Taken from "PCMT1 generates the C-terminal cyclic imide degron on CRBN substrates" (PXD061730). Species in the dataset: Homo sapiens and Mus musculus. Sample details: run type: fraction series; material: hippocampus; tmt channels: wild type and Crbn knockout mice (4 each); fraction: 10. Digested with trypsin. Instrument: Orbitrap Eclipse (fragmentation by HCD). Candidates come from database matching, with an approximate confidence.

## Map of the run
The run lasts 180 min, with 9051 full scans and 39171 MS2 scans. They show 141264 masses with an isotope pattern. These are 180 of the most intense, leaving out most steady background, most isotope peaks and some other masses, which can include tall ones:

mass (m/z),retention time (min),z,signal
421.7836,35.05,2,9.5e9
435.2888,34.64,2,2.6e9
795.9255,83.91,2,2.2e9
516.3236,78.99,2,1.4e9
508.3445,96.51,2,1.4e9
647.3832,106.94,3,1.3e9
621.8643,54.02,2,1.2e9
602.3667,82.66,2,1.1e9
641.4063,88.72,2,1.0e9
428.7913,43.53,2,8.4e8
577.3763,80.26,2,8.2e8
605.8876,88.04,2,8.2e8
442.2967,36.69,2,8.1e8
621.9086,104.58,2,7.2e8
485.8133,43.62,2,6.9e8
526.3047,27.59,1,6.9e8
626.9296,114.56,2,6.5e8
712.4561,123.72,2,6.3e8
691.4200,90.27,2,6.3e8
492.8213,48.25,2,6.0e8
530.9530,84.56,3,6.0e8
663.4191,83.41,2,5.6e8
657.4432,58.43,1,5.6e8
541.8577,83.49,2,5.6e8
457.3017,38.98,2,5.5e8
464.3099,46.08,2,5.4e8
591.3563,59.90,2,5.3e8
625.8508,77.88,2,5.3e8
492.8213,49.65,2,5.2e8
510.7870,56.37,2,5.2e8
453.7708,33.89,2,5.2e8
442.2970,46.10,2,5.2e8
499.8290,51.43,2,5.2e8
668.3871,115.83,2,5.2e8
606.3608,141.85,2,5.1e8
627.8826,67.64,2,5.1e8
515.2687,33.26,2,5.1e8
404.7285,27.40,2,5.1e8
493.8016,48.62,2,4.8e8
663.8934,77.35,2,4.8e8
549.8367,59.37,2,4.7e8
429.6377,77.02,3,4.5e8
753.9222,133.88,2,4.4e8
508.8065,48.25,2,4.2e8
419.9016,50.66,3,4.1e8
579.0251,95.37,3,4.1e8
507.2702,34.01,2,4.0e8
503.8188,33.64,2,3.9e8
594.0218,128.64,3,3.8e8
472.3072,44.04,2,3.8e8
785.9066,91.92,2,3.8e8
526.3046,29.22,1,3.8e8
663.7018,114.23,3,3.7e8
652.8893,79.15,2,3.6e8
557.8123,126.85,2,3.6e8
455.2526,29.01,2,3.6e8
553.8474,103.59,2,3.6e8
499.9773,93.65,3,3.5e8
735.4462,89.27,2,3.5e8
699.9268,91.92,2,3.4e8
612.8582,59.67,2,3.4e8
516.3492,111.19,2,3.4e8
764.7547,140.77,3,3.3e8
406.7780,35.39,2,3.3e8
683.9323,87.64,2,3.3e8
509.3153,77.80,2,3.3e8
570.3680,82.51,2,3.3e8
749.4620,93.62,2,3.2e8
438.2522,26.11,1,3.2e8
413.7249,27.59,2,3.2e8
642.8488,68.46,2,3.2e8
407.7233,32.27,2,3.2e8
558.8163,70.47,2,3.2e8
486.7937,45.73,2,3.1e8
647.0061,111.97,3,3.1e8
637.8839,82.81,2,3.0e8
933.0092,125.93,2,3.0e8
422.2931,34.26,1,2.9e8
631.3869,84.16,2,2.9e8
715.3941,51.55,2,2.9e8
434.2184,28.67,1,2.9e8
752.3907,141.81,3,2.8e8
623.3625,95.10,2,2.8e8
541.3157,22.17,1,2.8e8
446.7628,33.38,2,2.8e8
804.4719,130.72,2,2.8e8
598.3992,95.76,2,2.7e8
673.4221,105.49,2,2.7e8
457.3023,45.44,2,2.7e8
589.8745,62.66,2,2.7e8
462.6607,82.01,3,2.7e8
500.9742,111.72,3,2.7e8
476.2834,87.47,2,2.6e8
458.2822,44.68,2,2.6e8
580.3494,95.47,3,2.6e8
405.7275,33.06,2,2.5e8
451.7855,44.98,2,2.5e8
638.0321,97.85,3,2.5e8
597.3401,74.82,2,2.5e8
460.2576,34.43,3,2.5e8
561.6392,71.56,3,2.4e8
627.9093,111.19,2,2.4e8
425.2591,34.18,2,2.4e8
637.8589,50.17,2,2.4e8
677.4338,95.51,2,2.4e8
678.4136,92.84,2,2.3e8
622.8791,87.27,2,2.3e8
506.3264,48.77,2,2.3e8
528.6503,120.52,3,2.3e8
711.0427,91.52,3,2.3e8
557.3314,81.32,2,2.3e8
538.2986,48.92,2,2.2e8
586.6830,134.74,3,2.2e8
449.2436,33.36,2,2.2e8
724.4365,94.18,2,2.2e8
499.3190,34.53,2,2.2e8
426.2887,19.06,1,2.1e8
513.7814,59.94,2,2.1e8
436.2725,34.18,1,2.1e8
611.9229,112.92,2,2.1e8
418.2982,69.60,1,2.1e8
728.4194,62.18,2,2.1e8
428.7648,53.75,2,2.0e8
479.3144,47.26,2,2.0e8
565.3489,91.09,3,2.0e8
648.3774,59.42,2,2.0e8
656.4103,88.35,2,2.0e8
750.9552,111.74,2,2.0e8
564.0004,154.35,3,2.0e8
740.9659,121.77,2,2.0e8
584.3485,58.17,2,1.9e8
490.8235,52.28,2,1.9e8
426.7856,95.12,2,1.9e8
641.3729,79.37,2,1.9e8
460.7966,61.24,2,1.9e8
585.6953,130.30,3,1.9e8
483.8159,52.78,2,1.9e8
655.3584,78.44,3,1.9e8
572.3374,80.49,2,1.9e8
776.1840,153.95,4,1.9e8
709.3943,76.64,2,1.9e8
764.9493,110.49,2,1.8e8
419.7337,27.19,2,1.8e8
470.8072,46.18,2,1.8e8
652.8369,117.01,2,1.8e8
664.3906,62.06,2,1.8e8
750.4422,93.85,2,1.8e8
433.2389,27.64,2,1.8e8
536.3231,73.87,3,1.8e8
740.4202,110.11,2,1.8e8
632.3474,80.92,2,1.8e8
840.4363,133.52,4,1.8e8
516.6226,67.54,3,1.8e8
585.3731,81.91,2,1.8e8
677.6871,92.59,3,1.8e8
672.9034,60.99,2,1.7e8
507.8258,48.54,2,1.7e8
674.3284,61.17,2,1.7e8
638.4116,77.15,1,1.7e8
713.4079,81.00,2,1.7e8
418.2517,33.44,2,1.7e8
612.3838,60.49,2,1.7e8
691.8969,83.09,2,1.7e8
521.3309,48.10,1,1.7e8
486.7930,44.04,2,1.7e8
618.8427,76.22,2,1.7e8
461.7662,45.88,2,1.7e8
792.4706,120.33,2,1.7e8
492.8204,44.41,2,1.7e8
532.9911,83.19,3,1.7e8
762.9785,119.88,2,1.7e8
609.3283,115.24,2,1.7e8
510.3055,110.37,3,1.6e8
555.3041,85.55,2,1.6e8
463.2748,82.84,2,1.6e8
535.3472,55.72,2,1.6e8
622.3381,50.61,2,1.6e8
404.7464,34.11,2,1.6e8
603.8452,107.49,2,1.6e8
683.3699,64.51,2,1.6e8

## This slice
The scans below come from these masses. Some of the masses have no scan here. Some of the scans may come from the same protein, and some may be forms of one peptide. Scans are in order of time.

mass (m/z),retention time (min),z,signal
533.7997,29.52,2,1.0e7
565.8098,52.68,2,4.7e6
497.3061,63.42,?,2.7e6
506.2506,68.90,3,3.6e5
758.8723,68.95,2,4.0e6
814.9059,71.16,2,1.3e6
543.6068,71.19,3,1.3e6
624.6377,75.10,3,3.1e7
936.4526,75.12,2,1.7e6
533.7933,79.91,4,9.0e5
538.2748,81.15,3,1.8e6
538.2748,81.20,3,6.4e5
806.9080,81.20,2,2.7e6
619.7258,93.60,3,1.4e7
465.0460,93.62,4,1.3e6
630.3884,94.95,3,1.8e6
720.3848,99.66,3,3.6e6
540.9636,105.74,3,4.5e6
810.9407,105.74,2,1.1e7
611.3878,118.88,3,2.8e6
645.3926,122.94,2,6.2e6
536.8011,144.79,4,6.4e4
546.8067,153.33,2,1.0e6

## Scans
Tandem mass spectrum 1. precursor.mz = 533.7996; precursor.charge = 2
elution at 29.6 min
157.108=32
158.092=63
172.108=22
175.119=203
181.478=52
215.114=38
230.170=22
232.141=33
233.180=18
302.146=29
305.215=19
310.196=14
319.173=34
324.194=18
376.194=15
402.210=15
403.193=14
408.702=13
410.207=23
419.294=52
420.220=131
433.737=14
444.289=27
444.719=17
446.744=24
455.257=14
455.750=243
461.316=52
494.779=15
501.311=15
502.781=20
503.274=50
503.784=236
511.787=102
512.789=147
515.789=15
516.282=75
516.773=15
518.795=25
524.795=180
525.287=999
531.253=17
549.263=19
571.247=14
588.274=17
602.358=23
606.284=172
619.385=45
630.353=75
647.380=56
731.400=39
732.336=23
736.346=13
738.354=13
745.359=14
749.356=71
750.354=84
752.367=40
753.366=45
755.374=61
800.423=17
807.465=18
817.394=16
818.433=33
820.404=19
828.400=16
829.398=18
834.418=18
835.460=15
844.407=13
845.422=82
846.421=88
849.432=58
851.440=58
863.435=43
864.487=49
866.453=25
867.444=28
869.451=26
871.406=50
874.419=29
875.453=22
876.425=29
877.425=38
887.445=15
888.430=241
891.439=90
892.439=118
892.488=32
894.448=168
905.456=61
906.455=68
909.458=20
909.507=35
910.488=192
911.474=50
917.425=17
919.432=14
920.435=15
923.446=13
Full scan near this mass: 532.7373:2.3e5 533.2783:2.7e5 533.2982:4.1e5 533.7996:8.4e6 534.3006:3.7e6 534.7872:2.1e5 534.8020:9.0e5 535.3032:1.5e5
Peptide candidates:
  (tmtpro)-RGETSGR (99%)
Matched peaks:
| m/z | ion |
|---|---|
| 175.12 | y_1 |
| 232.14 | y_2 |
| 319.17 | y_3 |
| 420.22 | y_4 |
| 549.26 | y_5 |
| 606.28 | y_6 |
| 461.32 | b_1 |
| 647.38 | b_3 |
| 835.46 | b_5 |
| 892.49 | b_6 |
| 446.74 | b_6++ |
| 157.11 | y_1-H2O |
| 158.09 | y_1-NH3 |
| 215.11 | y_2-NH3 |
| 302.15 | y_3-NH3 |
| 402.21 | y_4-H2O |
| 403.19 | y_4-NH3 |
| 531.25 | y_5-H2O |
| 588.27 | y_6-H2O |
| 501.31 | b_2-NH3 |
| 630.35 | b_3-NH3 |
| 731.40 | b_4-NH3 |
| 818.43 | b_5-NH3 |
| 875.45 | b_6-NH3 |
| 619.39 | a_3 |
| 807.47 | a_5 |
| 864.49 | a_6 |
| 524.80 | prec-H2O++ |
| 525.29 | prec-NH3++ |
| 305.22 | intact tag |

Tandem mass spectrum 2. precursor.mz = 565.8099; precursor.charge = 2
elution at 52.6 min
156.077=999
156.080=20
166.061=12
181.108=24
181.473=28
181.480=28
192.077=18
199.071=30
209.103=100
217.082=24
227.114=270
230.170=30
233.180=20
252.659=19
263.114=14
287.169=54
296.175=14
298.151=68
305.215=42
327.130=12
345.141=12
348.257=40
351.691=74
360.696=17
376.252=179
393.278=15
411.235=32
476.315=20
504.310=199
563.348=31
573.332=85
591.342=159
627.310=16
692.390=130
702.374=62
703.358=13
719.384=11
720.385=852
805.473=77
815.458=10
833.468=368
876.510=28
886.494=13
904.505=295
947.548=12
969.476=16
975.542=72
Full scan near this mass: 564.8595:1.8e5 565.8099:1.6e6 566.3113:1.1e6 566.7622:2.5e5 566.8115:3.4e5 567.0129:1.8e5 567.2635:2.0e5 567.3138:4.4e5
Peptide candidates:
  (tmtpro)-AQSELAAH (99%)
Matched peaks:
| m/z | ion |
|---|---|
| 156.08 | y_1 |
| 227.11 | y_2 |
| 298.15 | y_3 |
| 411.24 | y_4 |
| 627.31 | y_6 |
| 376.25 | b_1 |
| 504.31 | b_2 |
| 591.34 | b_3 |
| 720.39 | b_4 |
| 833.47 | b_5 |
| 904.51 | b_6 |
| 975.54 | b_7 |
| 209.10 | y_2-H2O |
| 573.33 | b_3-H2O |
| 702.37 | b_4-H2O |
| 703.36 | b_4-NH3 |
| 815.46 | b_5-H2O |
| 886.49 | b_6-H2O |
| 348.26 | a_1 |
| 476.32 | a_2 |
| 563.35 | a_3 |
| 692.39 | a_4 |
| 805.47 | a_5 |
| 876.51 | a_6 |
| 947.55 | a_7 |
| 199.07 | int(SE-H2O) |
| 217.08 | int(SE) |
| 327.13 | int(QSE-H2O) |
| 345.14 | int(QSE) |
| 305.22 | intact tag |

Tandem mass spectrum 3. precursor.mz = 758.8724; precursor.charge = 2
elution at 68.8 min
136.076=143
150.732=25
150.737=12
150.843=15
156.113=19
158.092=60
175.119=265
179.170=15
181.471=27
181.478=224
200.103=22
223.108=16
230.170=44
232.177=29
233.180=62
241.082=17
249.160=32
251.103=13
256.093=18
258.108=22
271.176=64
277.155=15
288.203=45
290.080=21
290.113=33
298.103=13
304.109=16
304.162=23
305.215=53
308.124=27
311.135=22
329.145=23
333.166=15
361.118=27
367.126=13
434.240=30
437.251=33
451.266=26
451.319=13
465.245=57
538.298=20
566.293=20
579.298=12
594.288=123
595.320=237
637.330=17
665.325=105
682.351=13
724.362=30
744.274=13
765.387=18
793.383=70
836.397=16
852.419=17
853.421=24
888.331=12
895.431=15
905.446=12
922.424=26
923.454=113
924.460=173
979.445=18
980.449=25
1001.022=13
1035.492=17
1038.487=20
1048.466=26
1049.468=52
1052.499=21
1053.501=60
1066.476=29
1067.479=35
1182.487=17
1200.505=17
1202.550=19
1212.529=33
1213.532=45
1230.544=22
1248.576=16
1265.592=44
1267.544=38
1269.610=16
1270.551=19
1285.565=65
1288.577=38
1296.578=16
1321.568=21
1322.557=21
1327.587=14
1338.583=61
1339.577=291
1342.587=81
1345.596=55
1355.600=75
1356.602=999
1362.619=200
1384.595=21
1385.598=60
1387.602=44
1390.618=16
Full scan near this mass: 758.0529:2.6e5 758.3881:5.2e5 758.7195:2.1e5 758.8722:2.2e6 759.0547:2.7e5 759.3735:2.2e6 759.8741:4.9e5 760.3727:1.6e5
Peptide candidates:
  (tmtpro)-C(cam)EAQEGSYLR (99%)
Matched peaks:
| m/z | ion |
|---|---|
| 175.12 | y_1 |
| 288.20 | y_2 |
| 451.27 | y_3 |
| 538.30 | y_4 |
| 595.32 | y_5 |
| 724.36 | y_6 |
| 852.42 | y_7 |
| 923.45 | y_8 |
| 1052.50 | y_9 |
| 465.25 | b_1 |
| 594.29 | b_2 |
| 665.33 | b_3 |
| 793.38 | b_4 |
| 922.42 | b_5 |
| 979.45 | b_6 |
| 1066.48 | b_7 |
| 158.09 | y_1-NH3 |
| 271.18 | y_2-NH3 |
| 434.24 | y_3-NH3 |
| 905.45 | y_8-H2O |
| 1048.47 | b_7-H2O |
| 437.25 | a_1 |
| 566.29 | a_2 |
| 637.33 | a_3 |
| 765.39 | a_4 |
| 1038.49 | a_7 |
| 290.11 | int(GSY-H2O) |
| 308.12 | int(GSY) |
| 311.14 | int(EAQ-H2O) |
| 329.15 | int(EAQ) |
| 136.08 | immonium Y |
| 305.22 | intact tag |
| 1067.48 | b_7 iso1 |

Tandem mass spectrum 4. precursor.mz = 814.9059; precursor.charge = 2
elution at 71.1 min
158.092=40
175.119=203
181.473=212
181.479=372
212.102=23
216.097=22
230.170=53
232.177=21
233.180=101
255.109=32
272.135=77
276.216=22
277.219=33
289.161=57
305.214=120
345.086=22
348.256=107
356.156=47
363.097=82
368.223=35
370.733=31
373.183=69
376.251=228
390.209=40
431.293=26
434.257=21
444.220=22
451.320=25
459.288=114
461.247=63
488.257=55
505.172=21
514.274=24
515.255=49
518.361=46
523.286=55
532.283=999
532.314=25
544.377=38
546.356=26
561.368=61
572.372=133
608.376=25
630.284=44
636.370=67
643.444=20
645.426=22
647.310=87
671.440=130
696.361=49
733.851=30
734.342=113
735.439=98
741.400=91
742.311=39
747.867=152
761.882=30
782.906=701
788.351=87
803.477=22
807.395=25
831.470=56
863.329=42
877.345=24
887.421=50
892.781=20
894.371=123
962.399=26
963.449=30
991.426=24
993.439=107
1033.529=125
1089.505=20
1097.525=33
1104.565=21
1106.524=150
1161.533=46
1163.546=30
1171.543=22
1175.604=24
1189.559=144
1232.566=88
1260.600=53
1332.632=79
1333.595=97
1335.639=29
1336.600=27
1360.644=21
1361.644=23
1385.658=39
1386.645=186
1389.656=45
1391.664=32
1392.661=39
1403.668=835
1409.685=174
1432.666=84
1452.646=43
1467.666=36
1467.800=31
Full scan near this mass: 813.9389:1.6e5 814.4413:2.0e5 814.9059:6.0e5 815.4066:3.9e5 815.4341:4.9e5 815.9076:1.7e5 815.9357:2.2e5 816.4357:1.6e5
Peptide candidates:
  (tmtpro)-AM(ox)LVC(cam)SDAATNR (99%)
Matched peaks:
| m/z | ion |
|---|---|
| 175.12 | y_1 |
| 289.16 | y_2 |
| 390.21 | y_3 |
| 461.25 | y_4 |
| 532.28 | y_5 |
| 647.31 | y_6 |
| 734.34 | y_7 |
| 894.37 | y_8 |
| 993.44 | y_9 |
| 1106.52 | y_10 |
| 376.25 | b_1 |
| 523.29 | b_2 |
| 636.37 | b_3 |
| 735.44 | b_4 |
| 1097.53 | b_7 |
| 158.09 | y_1-NH3 |
| 272.14 | y_2-NH3 |
| 373.18 | y_3-NH3 |
| 444.22 | y_4-NH3 |
| 514.27 | y_5-H2O |
| 515.26 | y_5-NH3 |
| 630.28 | y_6-NH3 |
| 877.35 | y_8-NH3 |
| 1089.51 | y_10-NH3 |
| 1189.56 | y_11-CH4SO |
| 459.29 | b_2-CH4SO |
| 572.37 | b_3-CH4SO |
| 671.44 | b_4-CH4SO |
| 831.47 | b_5-CH4SO |
| 1033.53 | b_7-CH4SO |
| 1104.57 | b_8-CH4SO |
| 1175.60 | b_9-CH4SO |
| 348.26 | a_1 |
| 608.38 | a_3 |
| 782.91 | prec-CH4SO++ |
| 345.09 | int(C(cam)SD-H2O) |
| 363.10 | int(C(cam)SD) |
| 305.21 | intact tag |

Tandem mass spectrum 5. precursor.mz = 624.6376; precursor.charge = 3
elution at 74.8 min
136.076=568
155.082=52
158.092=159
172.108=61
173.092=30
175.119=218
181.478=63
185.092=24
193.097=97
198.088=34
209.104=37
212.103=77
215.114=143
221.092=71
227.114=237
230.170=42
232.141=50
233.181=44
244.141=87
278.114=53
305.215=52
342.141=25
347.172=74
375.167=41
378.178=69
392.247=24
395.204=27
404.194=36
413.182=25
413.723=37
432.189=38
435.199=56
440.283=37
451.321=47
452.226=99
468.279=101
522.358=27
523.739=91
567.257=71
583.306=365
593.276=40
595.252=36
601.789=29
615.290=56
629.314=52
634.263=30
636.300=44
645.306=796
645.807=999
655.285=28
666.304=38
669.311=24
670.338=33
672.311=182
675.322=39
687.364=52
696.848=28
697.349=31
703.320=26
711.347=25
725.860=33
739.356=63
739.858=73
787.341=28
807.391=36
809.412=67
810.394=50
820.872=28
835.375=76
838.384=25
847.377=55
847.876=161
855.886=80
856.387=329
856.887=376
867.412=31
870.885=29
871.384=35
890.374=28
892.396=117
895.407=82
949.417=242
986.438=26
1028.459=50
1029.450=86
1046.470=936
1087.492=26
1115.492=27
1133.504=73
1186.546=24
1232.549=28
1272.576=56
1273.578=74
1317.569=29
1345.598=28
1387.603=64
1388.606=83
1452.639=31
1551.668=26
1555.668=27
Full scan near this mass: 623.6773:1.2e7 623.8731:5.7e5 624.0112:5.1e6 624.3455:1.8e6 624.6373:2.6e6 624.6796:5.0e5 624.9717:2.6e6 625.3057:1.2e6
Peptide candidates:
  (tmtpro)-YDSRPGGYGYGYGR (99%)
Matched peaks:
| m/z | ion |
|---|---|
| 175.12 | y_1 |
| 232.14 | y_2 |
| 395.20 | y_3 |
| 452.23 | y_4 |
| 615.29 | y_5 |
| 672.31 | y_6 |
| 835.38 | y_7 |
| 892.40 | y_8 |
| 949.42 | y_9 |
| 1046.47 | y_10 |
| 523.74 | y_10++ |
| 601.79 | y_11++ |
| 645.31 | y_12++ |
| 468.28 | b_1 |
| 583.31 | b_2 |
| 670.34 | b_3 |
| 413.72 | b_4++ |
| 629.31 | b_9++ |
| 739.36 | b_11++ |
| 158.09 | y_1-NH3 |
| 215.11 | y_2-NH3 |
| 378.18 | y_3-NH3 |
| 435.20 | y_4-NH3 |
| 655.29 | y_6-NH3 |
| 1029.45 | y_10-NH3 |
| 593.28 | y_11-NH3++ |
| 1272.58 | y_12-NH3 |
| 636.30 | y_12-H2O++ |
| 1387.60 | y_13-NH3 |
| 809.41 | b_4-NH3 |
| 440.28 | a_1 |
| 155.08 | int(PG) |
| 193.10 | int(GY-CO) |
| 212.10 | int(PGG) |
| 221.09 | int(GY) |
| 244.14 | int(SR) |
| 278.11 | int(GGY) |
| 375.17 | int(PGGY) |
| 432.19 | int(PGGYG) |
| 595.25 | int(PGGYGY) |
| 136.08 | immonium Y |
| 305.22 | intact tag |
| 645.81 | y_12++ iso1 |
| 739.86 | b_11++ iso1 |
| 1273.58 | y_12-NH3 iso1 |
| 1388.61 | y_13-NH3 iso1 |

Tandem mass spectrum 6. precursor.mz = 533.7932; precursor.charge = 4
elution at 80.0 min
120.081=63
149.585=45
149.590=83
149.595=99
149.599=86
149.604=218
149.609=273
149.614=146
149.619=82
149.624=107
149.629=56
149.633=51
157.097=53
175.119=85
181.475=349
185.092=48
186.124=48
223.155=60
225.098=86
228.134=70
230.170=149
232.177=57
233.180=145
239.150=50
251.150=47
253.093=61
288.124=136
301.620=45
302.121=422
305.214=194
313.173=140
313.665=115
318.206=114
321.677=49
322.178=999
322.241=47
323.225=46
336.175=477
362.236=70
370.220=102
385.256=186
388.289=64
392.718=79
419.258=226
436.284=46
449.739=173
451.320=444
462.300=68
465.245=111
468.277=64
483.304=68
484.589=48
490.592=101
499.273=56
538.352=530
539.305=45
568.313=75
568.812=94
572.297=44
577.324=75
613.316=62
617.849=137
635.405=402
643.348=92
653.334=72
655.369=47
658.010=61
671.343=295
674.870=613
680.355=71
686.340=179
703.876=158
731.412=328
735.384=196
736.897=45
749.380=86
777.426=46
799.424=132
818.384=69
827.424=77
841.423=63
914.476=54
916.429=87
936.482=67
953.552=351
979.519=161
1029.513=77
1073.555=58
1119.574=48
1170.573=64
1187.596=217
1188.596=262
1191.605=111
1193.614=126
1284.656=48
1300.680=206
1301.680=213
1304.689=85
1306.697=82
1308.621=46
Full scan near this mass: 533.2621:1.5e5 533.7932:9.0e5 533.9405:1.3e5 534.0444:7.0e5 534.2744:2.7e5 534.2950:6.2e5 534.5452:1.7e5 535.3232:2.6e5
Peptide candidates:
  (tmtpro)-NDHLNVRPSC(cam)PSK(tmtpro) (99%)
Matched peaks:
| m/z | ion |
|---|---|
| 451.32 | y_1 |
| 538.35 | y_2 |
| 635.41 | y_3 |
| 318.21 | y_3++ |
| 979.52 | y_6 |
| 568.31 | y_7++ |
| 617.85 | y_8++ |
| 674.87 | y_9++ |
| 731.41 | y_10++ |
| 419.26 | b_1 |
| 671.34 | b_3 |
| 336.18 | b_3++ |
| 392.72 | b_4++ |
| 449.74 | b_5++ |
| 499.27 | b_6++ |
| 577.32 | b_7++ |
| 749.38 | b_10++ |
| 841.42 | b_12++ |
| 777.43 | y_4-H2O |
| 653.33 | b_3-H2O |
| 568.81 | b_7-NH3++ |
| 643.35 | a_3 |
| 370.22 | int(NVR) |
| 483.30 | int(LNVR) |
| 305.21 | intact tag |

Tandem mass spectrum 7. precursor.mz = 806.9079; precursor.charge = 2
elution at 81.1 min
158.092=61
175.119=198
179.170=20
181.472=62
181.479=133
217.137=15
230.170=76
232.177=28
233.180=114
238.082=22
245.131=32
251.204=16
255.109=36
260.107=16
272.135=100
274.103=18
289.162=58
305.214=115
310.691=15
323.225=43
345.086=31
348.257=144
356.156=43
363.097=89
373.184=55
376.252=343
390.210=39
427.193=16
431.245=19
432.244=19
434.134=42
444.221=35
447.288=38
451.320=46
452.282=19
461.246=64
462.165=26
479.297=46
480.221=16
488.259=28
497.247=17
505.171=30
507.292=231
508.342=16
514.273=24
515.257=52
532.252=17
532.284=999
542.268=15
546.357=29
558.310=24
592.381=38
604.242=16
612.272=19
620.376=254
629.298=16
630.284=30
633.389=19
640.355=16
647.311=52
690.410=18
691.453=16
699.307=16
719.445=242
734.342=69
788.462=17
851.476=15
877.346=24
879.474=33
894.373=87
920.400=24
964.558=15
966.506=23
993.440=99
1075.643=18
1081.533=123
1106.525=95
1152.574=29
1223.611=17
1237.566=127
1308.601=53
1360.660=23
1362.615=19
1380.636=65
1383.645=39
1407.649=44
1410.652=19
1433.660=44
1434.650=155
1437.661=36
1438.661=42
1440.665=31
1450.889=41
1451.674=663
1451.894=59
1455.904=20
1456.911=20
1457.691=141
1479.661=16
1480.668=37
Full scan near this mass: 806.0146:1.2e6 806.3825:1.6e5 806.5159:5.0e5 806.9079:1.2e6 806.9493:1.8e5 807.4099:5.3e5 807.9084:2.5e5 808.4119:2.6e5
Against scan 4, this peptide measures about 16.00 Da lighter. The peaks in common include scan 4's y_3, y_4, y_5, y_6, y_7, y_8, y_9 and y_10. Shifted by that mass: that scan's b_2 to 507.29, b_3 to 620.38, b_4 to 719.45, b_7 to 1081.53.
Peptide candidates:
  (tmtpro)-AMLVC(cam)SDAATNR (99%)
Matched peaks:
| m/z | ion |
|---|---|
| 175.12 | y_1 |
| 289.16 | y_2 |
| 390.21 | y_3 |
| 461.25 | y_4 |
| 532.28 | y_5 |
| 647.31 | y_6 |
| 734.34 | y_7 |
| 894.37 | y_8 |
| 993.44 | y_9 |
| 1106.53 | y_10 |
| 1237.57 | y_11 |
| 376.25 | b_1 |
| 507.29 | b_2 |
| 620.38 | b_3 |
| 719.45 | b_4 |
| 879.47 | b_5 |
| 966.51 | b_6 |
| 1081.53 | b_7 |
| 1152.57 | b_8 |
| 1223.61 | b_9 |
| 158.09 | y_1-NH3 |
| 272.14 | y_2-NH3 |
| 373.18 | y_3-NH3 |
| 444.22 | y_4-NH3 |
| 514.27 | y_5-H2O |
| 515.26 | y_5-NH3 |
| 629.30 | y_6-H2O |
| 630.28 | y_6-NH3 |
| 877.35 | y_8-NH3 |
| 348.26 | a_1 |
| 479.30 | a_2 |
| 592.38 | a_3 |
| 691.45 | a_4 |
| 851.48 | a_5 |
| 217.14 | int(ML-CO) |
| 245.13 | int(ML) |
| 260.11 | int(VC(cam)) |
| 274.10 | int(SDA) |
| 345.09 | int(C(cam)SD-H2O) |
| 363.10 | int(C(cam)SD) |
| 434.13 | int(C(cam)SDA) |
| 462.17 | int(VC(cam)SD) |
| 305.21 | intact tag |

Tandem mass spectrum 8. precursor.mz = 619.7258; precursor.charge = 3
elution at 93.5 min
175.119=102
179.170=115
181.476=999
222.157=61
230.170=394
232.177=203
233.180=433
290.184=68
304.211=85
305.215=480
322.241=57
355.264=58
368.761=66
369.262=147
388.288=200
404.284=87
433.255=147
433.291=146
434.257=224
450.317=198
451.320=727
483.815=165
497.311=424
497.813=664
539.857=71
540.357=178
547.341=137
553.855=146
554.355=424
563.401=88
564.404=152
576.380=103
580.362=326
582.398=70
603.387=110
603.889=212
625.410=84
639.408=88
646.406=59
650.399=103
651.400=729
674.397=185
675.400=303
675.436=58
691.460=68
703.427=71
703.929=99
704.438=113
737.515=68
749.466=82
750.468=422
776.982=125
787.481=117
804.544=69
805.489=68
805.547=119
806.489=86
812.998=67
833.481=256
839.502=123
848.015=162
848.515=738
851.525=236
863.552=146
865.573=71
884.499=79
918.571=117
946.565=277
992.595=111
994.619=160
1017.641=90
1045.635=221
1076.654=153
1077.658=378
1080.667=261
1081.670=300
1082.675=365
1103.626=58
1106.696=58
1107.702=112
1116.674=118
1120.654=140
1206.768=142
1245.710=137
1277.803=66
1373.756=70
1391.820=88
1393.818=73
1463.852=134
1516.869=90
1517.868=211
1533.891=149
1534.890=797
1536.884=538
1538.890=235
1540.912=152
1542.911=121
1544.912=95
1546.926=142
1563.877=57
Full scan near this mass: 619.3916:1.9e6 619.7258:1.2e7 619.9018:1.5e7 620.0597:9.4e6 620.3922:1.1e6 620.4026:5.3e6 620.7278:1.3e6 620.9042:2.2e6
Peptide candidates:
  (tmtpro)-K(tmtpro)QEIVAEK(tmtpro) (99%)
Matched peaks:
| m/z | ion |
|---|---|
| 451.32 | y_1 |
| 580.36 | y_2 |
| 651.40 | y_3 |
| 750.47 | y_4 |
| 863.55 | y_5 |
| 992.60 | y_6 |
| 1120.65 | y_7 |
| 737.52 | b_1 |
| 369.26 | b_1++ |
| 865.57 | b_2 |
| 433.29 | b_2++ |
| 994.62 | b_3 |
| 497.81 | b_3++ |
| 1107.70 | b_4 |
| 554.36 | b_4++ |
| 1206.77 | b_5 |
| 603.89 | b_5++ |
| 1277.80 | b_6 |
| 639.41 | b_6++ |
| 703.93 | b_7++ |
| 1103.63 | y_7-NH3 |
| 305.22 | intact tag |

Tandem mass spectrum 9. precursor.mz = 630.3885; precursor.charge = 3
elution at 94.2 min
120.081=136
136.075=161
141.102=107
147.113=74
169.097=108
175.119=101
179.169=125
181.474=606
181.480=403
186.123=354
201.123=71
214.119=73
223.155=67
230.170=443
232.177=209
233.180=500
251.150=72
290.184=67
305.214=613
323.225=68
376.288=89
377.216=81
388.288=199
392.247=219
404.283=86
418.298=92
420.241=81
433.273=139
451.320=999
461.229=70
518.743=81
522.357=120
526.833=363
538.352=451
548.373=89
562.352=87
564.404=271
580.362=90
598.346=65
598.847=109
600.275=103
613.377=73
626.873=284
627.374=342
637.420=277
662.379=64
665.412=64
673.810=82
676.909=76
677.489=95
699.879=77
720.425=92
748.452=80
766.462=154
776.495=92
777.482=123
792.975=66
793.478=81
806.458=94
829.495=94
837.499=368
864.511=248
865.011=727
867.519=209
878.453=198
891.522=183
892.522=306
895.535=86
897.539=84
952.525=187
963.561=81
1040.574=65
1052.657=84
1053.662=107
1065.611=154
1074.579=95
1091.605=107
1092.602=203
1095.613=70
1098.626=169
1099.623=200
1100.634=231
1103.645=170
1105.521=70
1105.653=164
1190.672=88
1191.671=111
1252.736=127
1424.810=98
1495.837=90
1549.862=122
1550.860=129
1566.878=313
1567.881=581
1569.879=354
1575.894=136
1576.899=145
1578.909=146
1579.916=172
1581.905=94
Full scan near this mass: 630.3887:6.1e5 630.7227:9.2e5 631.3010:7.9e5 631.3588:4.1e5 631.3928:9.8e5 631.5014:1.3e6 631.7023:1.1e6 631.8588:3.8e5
Peptide candidates:
  (tmtpro)-SK(tmtpro)LDAEVSK(tmtpro) (99%)
Matched peaks:
| m/z | ion |
|---|---|
| 451.32 | y_1 |
| 538.35 | y_2 |
| 637.42 | y_3 |
| 766.46 | y_4 |
| 837.50 | y_5 |
| 952.53 | y_6 |
| 1065.61 | y_7 |
| 392.25 | b_1 |
| 1052.66 | b_4 |
| 526.83 | b_4++ |
| 562.35 | b_5++ |
| 1252.74 | b_6 |
| 626.87 | b_6++ |
| 748.45 | y_4-H2O |
| 305.21 | intact tag |
| 627.37 | b_6++ iso1 |
| 1053.66 | b_4 iso1 |

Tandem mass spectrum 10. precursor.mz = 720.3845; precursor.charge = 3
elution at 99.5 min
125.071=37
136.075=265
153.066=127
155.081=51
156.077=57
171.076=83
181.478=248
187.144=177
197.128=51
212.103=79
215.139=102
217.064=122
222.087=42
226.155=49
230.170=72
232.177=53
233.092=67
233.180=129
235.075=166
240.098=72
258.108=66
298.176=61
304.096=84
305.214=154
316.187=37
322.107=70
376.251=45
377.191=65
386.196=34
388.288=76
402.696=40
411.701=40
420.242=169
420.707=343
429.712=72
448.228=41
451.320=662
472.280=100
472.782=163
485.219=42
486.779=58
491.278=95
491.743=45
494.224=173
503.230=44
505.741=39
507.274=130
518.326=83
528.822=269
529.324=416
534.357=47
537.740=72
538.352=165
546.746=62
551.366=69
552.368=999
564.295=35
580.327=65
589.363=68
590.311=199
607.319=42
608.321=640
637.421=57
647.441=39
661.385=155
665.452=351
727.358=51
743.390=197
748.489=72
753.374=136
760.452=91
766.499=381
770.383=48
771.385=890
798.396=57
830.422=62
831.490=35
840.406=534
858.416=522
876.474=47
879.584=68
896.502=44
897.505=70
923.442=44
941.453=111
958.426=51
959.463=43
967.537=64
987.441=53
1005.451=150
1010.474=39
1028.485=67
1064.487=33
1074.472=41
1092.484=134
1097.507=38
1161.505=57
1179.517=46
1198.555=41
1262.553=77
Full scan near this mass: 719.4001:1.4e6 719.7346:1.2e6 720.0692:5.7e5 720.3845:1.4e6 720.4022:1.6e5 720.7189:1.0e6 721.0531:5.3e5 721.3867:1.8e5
Peptide candidates:
  (tmtpro)-DSTYSM(ox)SSTLTLTK(tmtpro) (99%)
Matched peaks:
| m/z | ion |
|---|---|
| 451.32 | y_1 |
| 552.37 | y_2 |
| 665.45 | y_3 |
| 766.50 | y_4 |
| 879.58 | y_5 |
| 420.24 | b_1 |
| 507.27 | b_2 |
| 608.32 | b_3 |
| 771.39 | b_4 |
| 858.42 | b_5 |
| 1005.45 | b_6 |
| 1092.48 | b_7 |
| 1179.52 | b_8 |
| 534.36 | y_2-H2O |
| 647.44 | y_3-H2O |
| 748.49 | y_4-H2O |
| 590.31 | b_3-H2O |
| 753.37 | b_4-H2O |
| 840.41 | b_5-H2O |
| 941.45 | b_6-CH4SO |
| 987.44 | b_6-H2O |
| 1028.49 | b_7-CH4SO |
| 1074.47 | b_7-H2O |
| 1161.51 | b_8-H2O |
| 1262.55 | b_9-H2O |
| 580.33 | a_3 |
| 743.39 | a_4 |
| 830.42 | a_5 |
| 1064.49 | a_7 |
| 187.14 | int(TL-CO) |
| 197.13 | int(TL-H2O) |
| 215.14 | int(TL) |
| 217.06 | int(SM(ox)-H2O) |
| 235.08 | int(SM(ox)) |
| 298.18 | int(TLT-H2O) |
| 304.10 | int(SM(ox)S-H2O) |
| 316.19 | int(TLT) |
| 322.11 | int(SM(ox)S) |
| 136.08 | immonium Y |
| 305.21 | intact tag |

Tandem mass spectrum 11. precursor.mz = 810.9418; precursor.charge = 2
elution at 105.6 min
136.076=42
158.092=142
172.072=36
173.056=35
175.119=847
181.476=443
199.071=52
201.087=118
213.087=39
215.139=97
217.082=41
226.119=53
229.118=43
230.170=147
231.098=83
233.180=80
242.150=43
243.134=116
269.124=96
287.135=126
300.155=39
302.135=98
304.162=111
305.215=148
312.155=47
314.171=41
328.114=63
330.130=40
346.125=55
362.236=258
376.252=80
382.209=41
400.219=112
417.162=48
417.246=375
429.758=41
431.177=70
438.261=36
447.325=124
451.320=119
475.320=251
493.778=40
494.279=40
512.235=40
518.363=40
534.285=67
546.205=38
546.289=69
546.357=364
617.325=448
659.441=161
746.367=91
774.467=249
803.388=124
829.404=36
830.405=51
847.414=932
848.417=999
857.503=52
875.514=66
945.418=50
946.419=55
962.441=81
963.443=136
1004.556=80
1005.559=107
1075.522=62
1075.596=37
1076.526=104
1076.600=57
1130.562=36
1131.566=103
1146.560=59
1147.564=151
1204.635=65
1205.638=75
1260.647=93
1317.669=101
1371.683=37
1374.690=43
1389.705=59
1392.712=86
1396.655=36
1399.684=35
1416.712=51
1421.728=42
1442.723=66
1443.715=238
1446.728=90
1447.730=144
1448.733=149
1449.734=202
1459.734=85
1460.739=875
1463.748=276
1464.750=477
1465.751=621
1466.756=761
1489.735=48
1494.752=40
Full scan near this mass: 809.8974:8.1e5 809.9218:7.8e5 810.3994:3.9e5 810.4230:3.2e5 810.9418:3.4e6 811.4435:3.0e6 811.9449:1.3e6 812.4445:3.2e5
Peptide candidates:
  (tmtpro)-GLALDTEAELER (99%)
Matched peaks:
| m/z | ion |
|---|---|
| 175.12 | y_1 |
| 304.16 | y_2 |
| 417.25 | y_3 |
| 546.29 | y_4 |
| 617.33 | y_5 |
| 746.37 | y_6 |
| 847.41 | y_7 |
| 962.44 | y_8 |
| 1075.52 | y_9 |
| 1146.56 | y_10 |
| 362.24 | b_1 |
| 475.32 | b_2 |
| 546.36 | b_3 |
| 659.44 | b_4 |
| 774.47 | b_5 |
| 875.51 | b_6 |
| 1004.56 | b_7 |
| 1075.60 | b_8 |
| 1204.64 | b_9 |
| 158.09 | y_1-NH3 |
| 287.14 | y_2-NH3 |
| 400.22 | y_3-NH3 |
| 829.40 | y_7-H2O |
| 945.42 | y_8-NH3 |
| 857.50 | b_6-H2O |
| 447.33 | a_2 |
| 518.36 | a_3 |
| 300.16 | int(ALD) |
| 302.14 | int(TEA) |
| 314.17 | int(AEL) |
| 328.11 | int(DTE-H2O) |
| 330.13 | int(EAE) |
| 346.13 | int(DTE) |
| 417.16 | int(DTEA) |
| 431.18 | int(TEAE) |
| 305.22 | intact tag |
| 848.42 | y_7 iso1 |
| 946.42 | y_8-NH3 iso1 |
| 1205.64 | b_9 iso1 |

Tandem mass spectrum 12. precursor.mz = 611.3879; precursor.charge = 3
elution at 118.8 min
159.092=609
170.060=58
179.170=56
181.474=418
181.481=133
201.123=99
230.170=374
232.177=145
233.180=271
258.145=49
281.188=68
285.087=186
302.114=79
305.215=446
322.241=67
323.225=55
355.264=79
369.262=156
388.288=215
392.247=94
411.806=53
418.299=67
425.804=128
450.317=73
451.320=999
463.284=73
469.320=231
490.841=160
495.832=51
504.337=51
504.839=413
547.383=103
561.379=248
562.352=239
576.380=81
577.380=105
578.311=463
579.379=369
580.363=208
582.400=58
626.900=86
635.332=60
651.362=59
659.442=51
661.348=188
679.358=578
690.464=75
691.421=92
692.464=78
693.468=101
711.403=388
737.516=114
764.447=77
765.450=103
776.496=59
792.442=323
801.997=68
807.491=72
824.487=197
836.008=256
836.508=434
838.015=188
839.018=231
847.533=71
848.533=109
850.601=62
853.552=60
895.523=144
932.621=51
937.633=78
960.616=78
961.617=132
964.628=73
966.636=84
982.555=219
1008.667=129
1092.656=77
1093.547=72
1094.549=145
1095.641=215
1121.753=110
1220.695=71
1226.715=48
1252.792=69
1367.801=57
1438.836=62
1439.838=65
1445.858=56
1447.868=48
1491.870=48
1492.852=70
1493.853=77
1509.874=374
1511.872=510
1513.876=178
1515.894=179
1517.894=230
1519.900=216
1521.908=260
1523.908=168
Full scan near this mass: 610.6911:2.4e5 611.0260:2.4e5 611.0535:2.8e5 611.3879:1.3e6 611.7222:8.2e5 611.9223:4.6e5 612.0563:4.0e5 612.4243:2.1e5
Peptide candidates:
  (tmtpro)-K(tmtpro)LSAIMEK(tmtpro) (99%)
Matched peaks:
| m/z | ion |
|---|---|
| 451.32 | y_1 |
| 580.36 | y_2 |
| 711.40 | y_3 |
| 824.49 | y_4 |
| 895.52 | y_5 |
| 982.56 | y_6 |
| 1095.64 | y_7 |
| 737.52 | b_1 |
| 369.26 | b_1++ |
| 850.60 | b_2 |
| 425.80 | b_2++ |
| 937.63 | b_3 |
| 469.32 | b_3++ |
| 1008.67 | b_4 |
| 504.84 | b_4++ |
| 1121.75 | b_5 |
| 561.38 | b_5++ |
| 1252.79 | b_6 |
| 626.90 | b_6++ |
| 691.42 | b_7++ |
| 562.35 | y_2-H2O |
| 495.83 | b_4-H2O++ |
| 305.22 | intact tag |

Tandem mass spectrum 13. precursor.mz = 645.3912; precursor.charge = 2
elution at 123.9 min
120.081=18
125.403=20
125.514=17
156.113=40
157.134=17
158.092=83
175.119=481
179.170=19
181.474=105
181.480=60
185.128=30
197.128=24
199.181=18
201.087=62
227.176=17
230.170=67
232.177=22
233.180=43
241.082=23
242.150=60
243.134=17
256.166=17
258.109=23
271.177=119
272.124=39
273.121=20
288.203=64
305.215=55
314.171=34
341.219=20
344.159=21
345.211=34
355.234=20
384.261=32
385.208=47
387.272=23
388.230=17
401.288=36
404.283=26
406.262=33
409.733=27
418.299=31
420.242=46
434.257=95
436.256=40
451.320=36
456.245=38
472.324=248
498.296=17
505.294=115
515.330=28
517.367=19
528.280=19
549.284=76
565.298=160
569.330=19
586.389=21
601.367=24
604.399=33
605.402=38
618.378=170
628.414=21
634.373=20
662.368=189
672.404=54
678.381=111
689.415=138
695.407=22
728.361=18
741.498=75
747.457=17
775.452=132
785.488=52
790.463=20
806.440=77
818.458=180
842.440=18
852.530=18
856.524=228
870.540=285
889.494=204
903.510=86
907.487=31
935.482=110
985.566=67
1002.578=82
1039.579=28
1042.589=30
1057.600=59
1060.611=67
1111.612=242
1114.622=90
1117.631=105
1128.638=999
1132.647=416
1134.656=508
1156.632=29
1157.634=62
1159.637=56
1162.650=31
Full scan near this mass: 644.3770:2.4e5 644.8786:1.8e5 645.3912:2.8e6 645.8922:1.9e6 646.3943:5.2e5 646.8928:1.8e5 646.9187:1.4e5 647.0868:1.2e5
Peptide candidates:
  (tmtpro)-EAIAEALLR (99%)
Matched peaks:
| m/z | ion |
|---|---|
| 175.12 | y_1 |
| 288.20 | y_2 |
| 401.29 | y_3 |
| 472.32 | y_4 |
| 601.37 | y_5 |
| 672.40 | y_6 |
| 785.49 | y_7 |
| 856.52 | y_8 |
| 434.26 | b_1 |
| 505.29 | b_2 |
| 618.38 | b_3 |
| 689.42 | b_4 |
| 818.46 | b_5 |
| 889.49 | b_6 |
| 1002.58 | b_7 |
| 158.09 | y_1-NH3 |
| 271.18 | y_2-NH3 |
| 384.26 | y_3-NH3 |
| 406.26 | a_1 |
| 790.46 | a_5 |
| 256.17 | int(AIA) |
| 272.12 | int(AEA) |
| 314.17 | int(IAE) |
| 385.21 | int(AIAE) |
| 305.22 | intact tag |

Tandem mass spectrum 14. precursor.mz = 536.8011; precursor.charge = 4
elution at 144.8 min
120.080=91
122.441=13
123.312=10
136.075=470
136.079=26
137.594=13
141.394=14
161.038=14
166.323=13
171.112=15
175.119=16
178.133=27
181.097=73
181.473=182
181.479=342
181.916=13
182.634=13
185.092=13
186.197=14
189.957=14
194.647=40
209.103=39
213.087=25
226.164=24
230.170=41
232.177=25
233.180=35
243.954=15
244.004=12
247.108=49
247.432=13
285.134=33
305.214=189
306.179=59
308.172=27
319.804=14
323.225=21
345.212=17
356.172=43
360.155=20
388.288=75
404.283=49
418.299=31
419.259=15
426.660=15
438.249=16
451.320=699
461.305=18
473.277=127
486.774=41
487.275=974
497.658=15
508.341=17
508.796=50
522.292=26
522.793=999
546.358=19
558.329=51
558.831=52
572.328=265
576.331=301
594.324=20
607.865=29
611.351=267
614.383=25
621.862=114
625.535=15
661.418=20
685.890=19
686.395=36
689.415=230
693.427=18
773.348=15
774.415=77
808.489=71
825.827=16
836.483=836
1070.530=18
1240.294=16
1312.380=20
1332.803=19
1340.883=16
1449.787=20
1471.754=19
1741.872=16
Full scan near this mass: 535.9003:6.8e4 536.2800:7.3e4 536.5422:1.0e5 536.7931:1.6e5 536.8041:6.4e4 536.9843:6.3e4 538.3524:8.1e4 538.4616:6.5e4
Peptide candidates:
  (tmtpro)-VGDIFHAVVQYC(cam)K(tmtpro) (99%)
Matched peaks:
| m/z | ion |
|---|---|
| 451.32 | y_1 |
| 226.16 | y_1++ |
| 611.35 | y_2 |
| 306.18 | y_2++ |
| 774.42 | y_3 |
| 404.28 | b_1 |
| 461.31 | b_2 |
| 576.33 | b_3 |
| 689.42 | b_4 |
| 836.48 | b_5 |
| 487.28 | b_6++ |
| 522.79 | b_7++ |
| 572.33 | b_8++ |
| 621.86 | b_9++ |
| 685.89 | b_10++ |
| 594.32 | y_2-NH3 |
| 661.42 | a_4 |
| 808.49 | a_5 |
| 171.11 | int(AV) |
| 209.10 | int(HA) |
| 285.13 | int(FH) |
| 308.17 | int(HAV) |
| 356.17 | int(FHA) |
| 120.08 | immonium F |
| 136.08 | immonium Y |
| 305.21 | intact tag |

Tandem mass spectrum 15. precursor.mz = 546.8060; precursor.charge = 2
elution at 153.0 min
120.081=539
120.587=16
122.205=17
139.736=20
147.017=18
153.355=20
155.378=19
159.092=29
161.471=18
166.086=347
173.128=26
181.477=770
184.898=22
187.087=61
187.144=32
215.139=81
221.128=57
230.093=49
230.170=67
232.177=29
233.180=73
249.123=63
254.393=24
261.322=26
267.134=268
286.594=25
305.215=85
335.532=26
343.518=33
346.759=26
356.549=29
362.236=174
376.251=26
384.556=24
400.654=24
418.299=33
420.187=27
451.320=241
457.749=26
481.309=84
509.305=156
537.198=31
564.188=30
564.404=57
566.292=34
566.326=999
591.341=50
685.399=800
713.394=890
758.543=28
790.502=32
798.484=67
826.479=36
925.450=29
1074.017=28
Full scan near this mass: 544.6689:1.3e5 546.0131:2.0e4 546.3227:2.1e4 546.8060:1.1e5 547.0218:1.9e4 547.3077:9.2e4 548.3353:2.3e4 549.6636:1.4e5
Peptide candidates:
  (tmtpro)-GFGFITF (98%)
Matched peaks:
| m/z | ion |
|---|---|
| 166.09 | y_1 |
| 267.13 | y_2 |
| 362.24 | b_1 |
| 509.31 | b_2 |
| 566.33 | b_3 |
| 713.39 | b_4 |
| 826.48 | b_5 |
| 249.12 | y_2-H2O |
| 566.29 | y_5-H2O |
| 481.31 | a_2 |
| 685.40 | a_4 |
| 798.48 | a_5 |
| 187.14 | int(IT-CO) |
| 215.14 | int(IT) |
| 120.08 | immonium F |
| 305.22 | intact tag |

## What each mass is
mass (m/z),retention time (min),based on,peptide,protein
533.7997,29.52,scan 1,(tmtpro)-RGETSGR,Ak1
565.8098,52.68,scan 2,(tmtpro)-AQSELAAH,Psma1
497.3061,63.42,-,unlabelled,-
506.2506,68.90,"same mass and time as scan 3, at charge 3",(tmtpro)-C(cam)EAQEGSYLR,Sema7a
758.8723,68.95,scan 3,(tmtpro)-C(cam)EAQEGSYLR,Sema7a
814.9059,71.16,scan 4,(tmtpro)-AM(ox)LVC(cam)SDAATNR,Sema7a
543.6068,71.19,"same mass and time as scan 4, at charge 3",(tmtpro)-AM(ox)LVC(cam)SDAATNR,Sema7a
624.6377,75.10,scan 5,(tmtpro)-YDSRPGGYGYGYGR,Rbm3
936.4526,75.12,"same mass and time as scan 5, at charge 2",(tmtpro)-YDSRPGGYGYGYGR,Rbm3
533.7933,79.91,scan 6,(tmtpro)-NDHLNVRPSC(cam)PSK(tmtpro),Sphkap
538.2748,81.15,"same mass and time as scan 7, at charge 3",(tmtpro)-AMLVC(cam)SDAATNR,Sema7a
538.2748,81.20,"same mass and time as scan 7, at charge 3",(tmtpro)-AMLVC(cam)SDAATNR,Sema7a
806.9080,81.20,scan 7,(tmtpro)-AMLVC(cam)SDAATNR,Sema7a
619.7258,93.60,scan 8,(tmtpro)-K(tmtpro)QEIVAEK(tmtpro),Coro1c
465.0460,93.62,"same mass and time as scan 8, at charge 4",(tmtpro)-K(tmtpro)QEIVAEK(tmtpro),Coro1c
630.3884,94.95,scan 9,(tmtpro)-SK(tmtpro)LDAEVSK(tmtpro),Ctnna1
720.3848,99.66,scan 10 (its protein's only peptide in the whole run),(tmtpro)-DSTYSM(ox)SSTLTLTK(tmtpro),Igkc (rests on one peptide)
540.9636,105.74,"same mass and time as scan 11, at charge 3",(tmtpro)-GLALDTEAELER,Snap47
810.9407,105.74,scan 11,(tmtpro)-GLALDTEAELER,Snap47
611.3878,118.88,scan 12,(tmtpro)-K(tmtpro)LSAIMEK(tmtpro),Ak1
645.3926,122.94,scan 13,(tmtpro)-EAIAEALLR,Sphkap
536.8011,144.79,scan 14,(tmtpro)-VGDIFHAVVQYC(cam)K(tmtpro),Sphkap
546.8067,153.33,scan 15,(tmtpro)-GFGFITF,Rbm3 (or a close relative)

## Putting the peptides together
- Scans 1 and 12: 2 peptides of Adenylate kinase isoenzyme 1 (Ak1, Q9R0Y5). These scans cover residues 56-63 and 132-138 of its 194 residues.
- Scans 3, 4 and 7: 2 peptides of Semaphorin-7A (Sema7a, Q9QUR8). These scans cover residues 285-296 and 611-620 of its 664 residues.
- Scans 5 and 15: 2 peptides of RNA-binding protein 3 (Rbm3, O89086). These scans cover residues 48-54 and 115-128 of its 153 residues. 1 of the peptides could also come from a close relative.
- Scans 6, 13 and 14: 3 peptides of A-kinase anchor protein SPHKAP (Sphkap, Q6NSW3). These scans cover residues 613-621, 1156-1168 and 1655-1667 of its 1687 residues.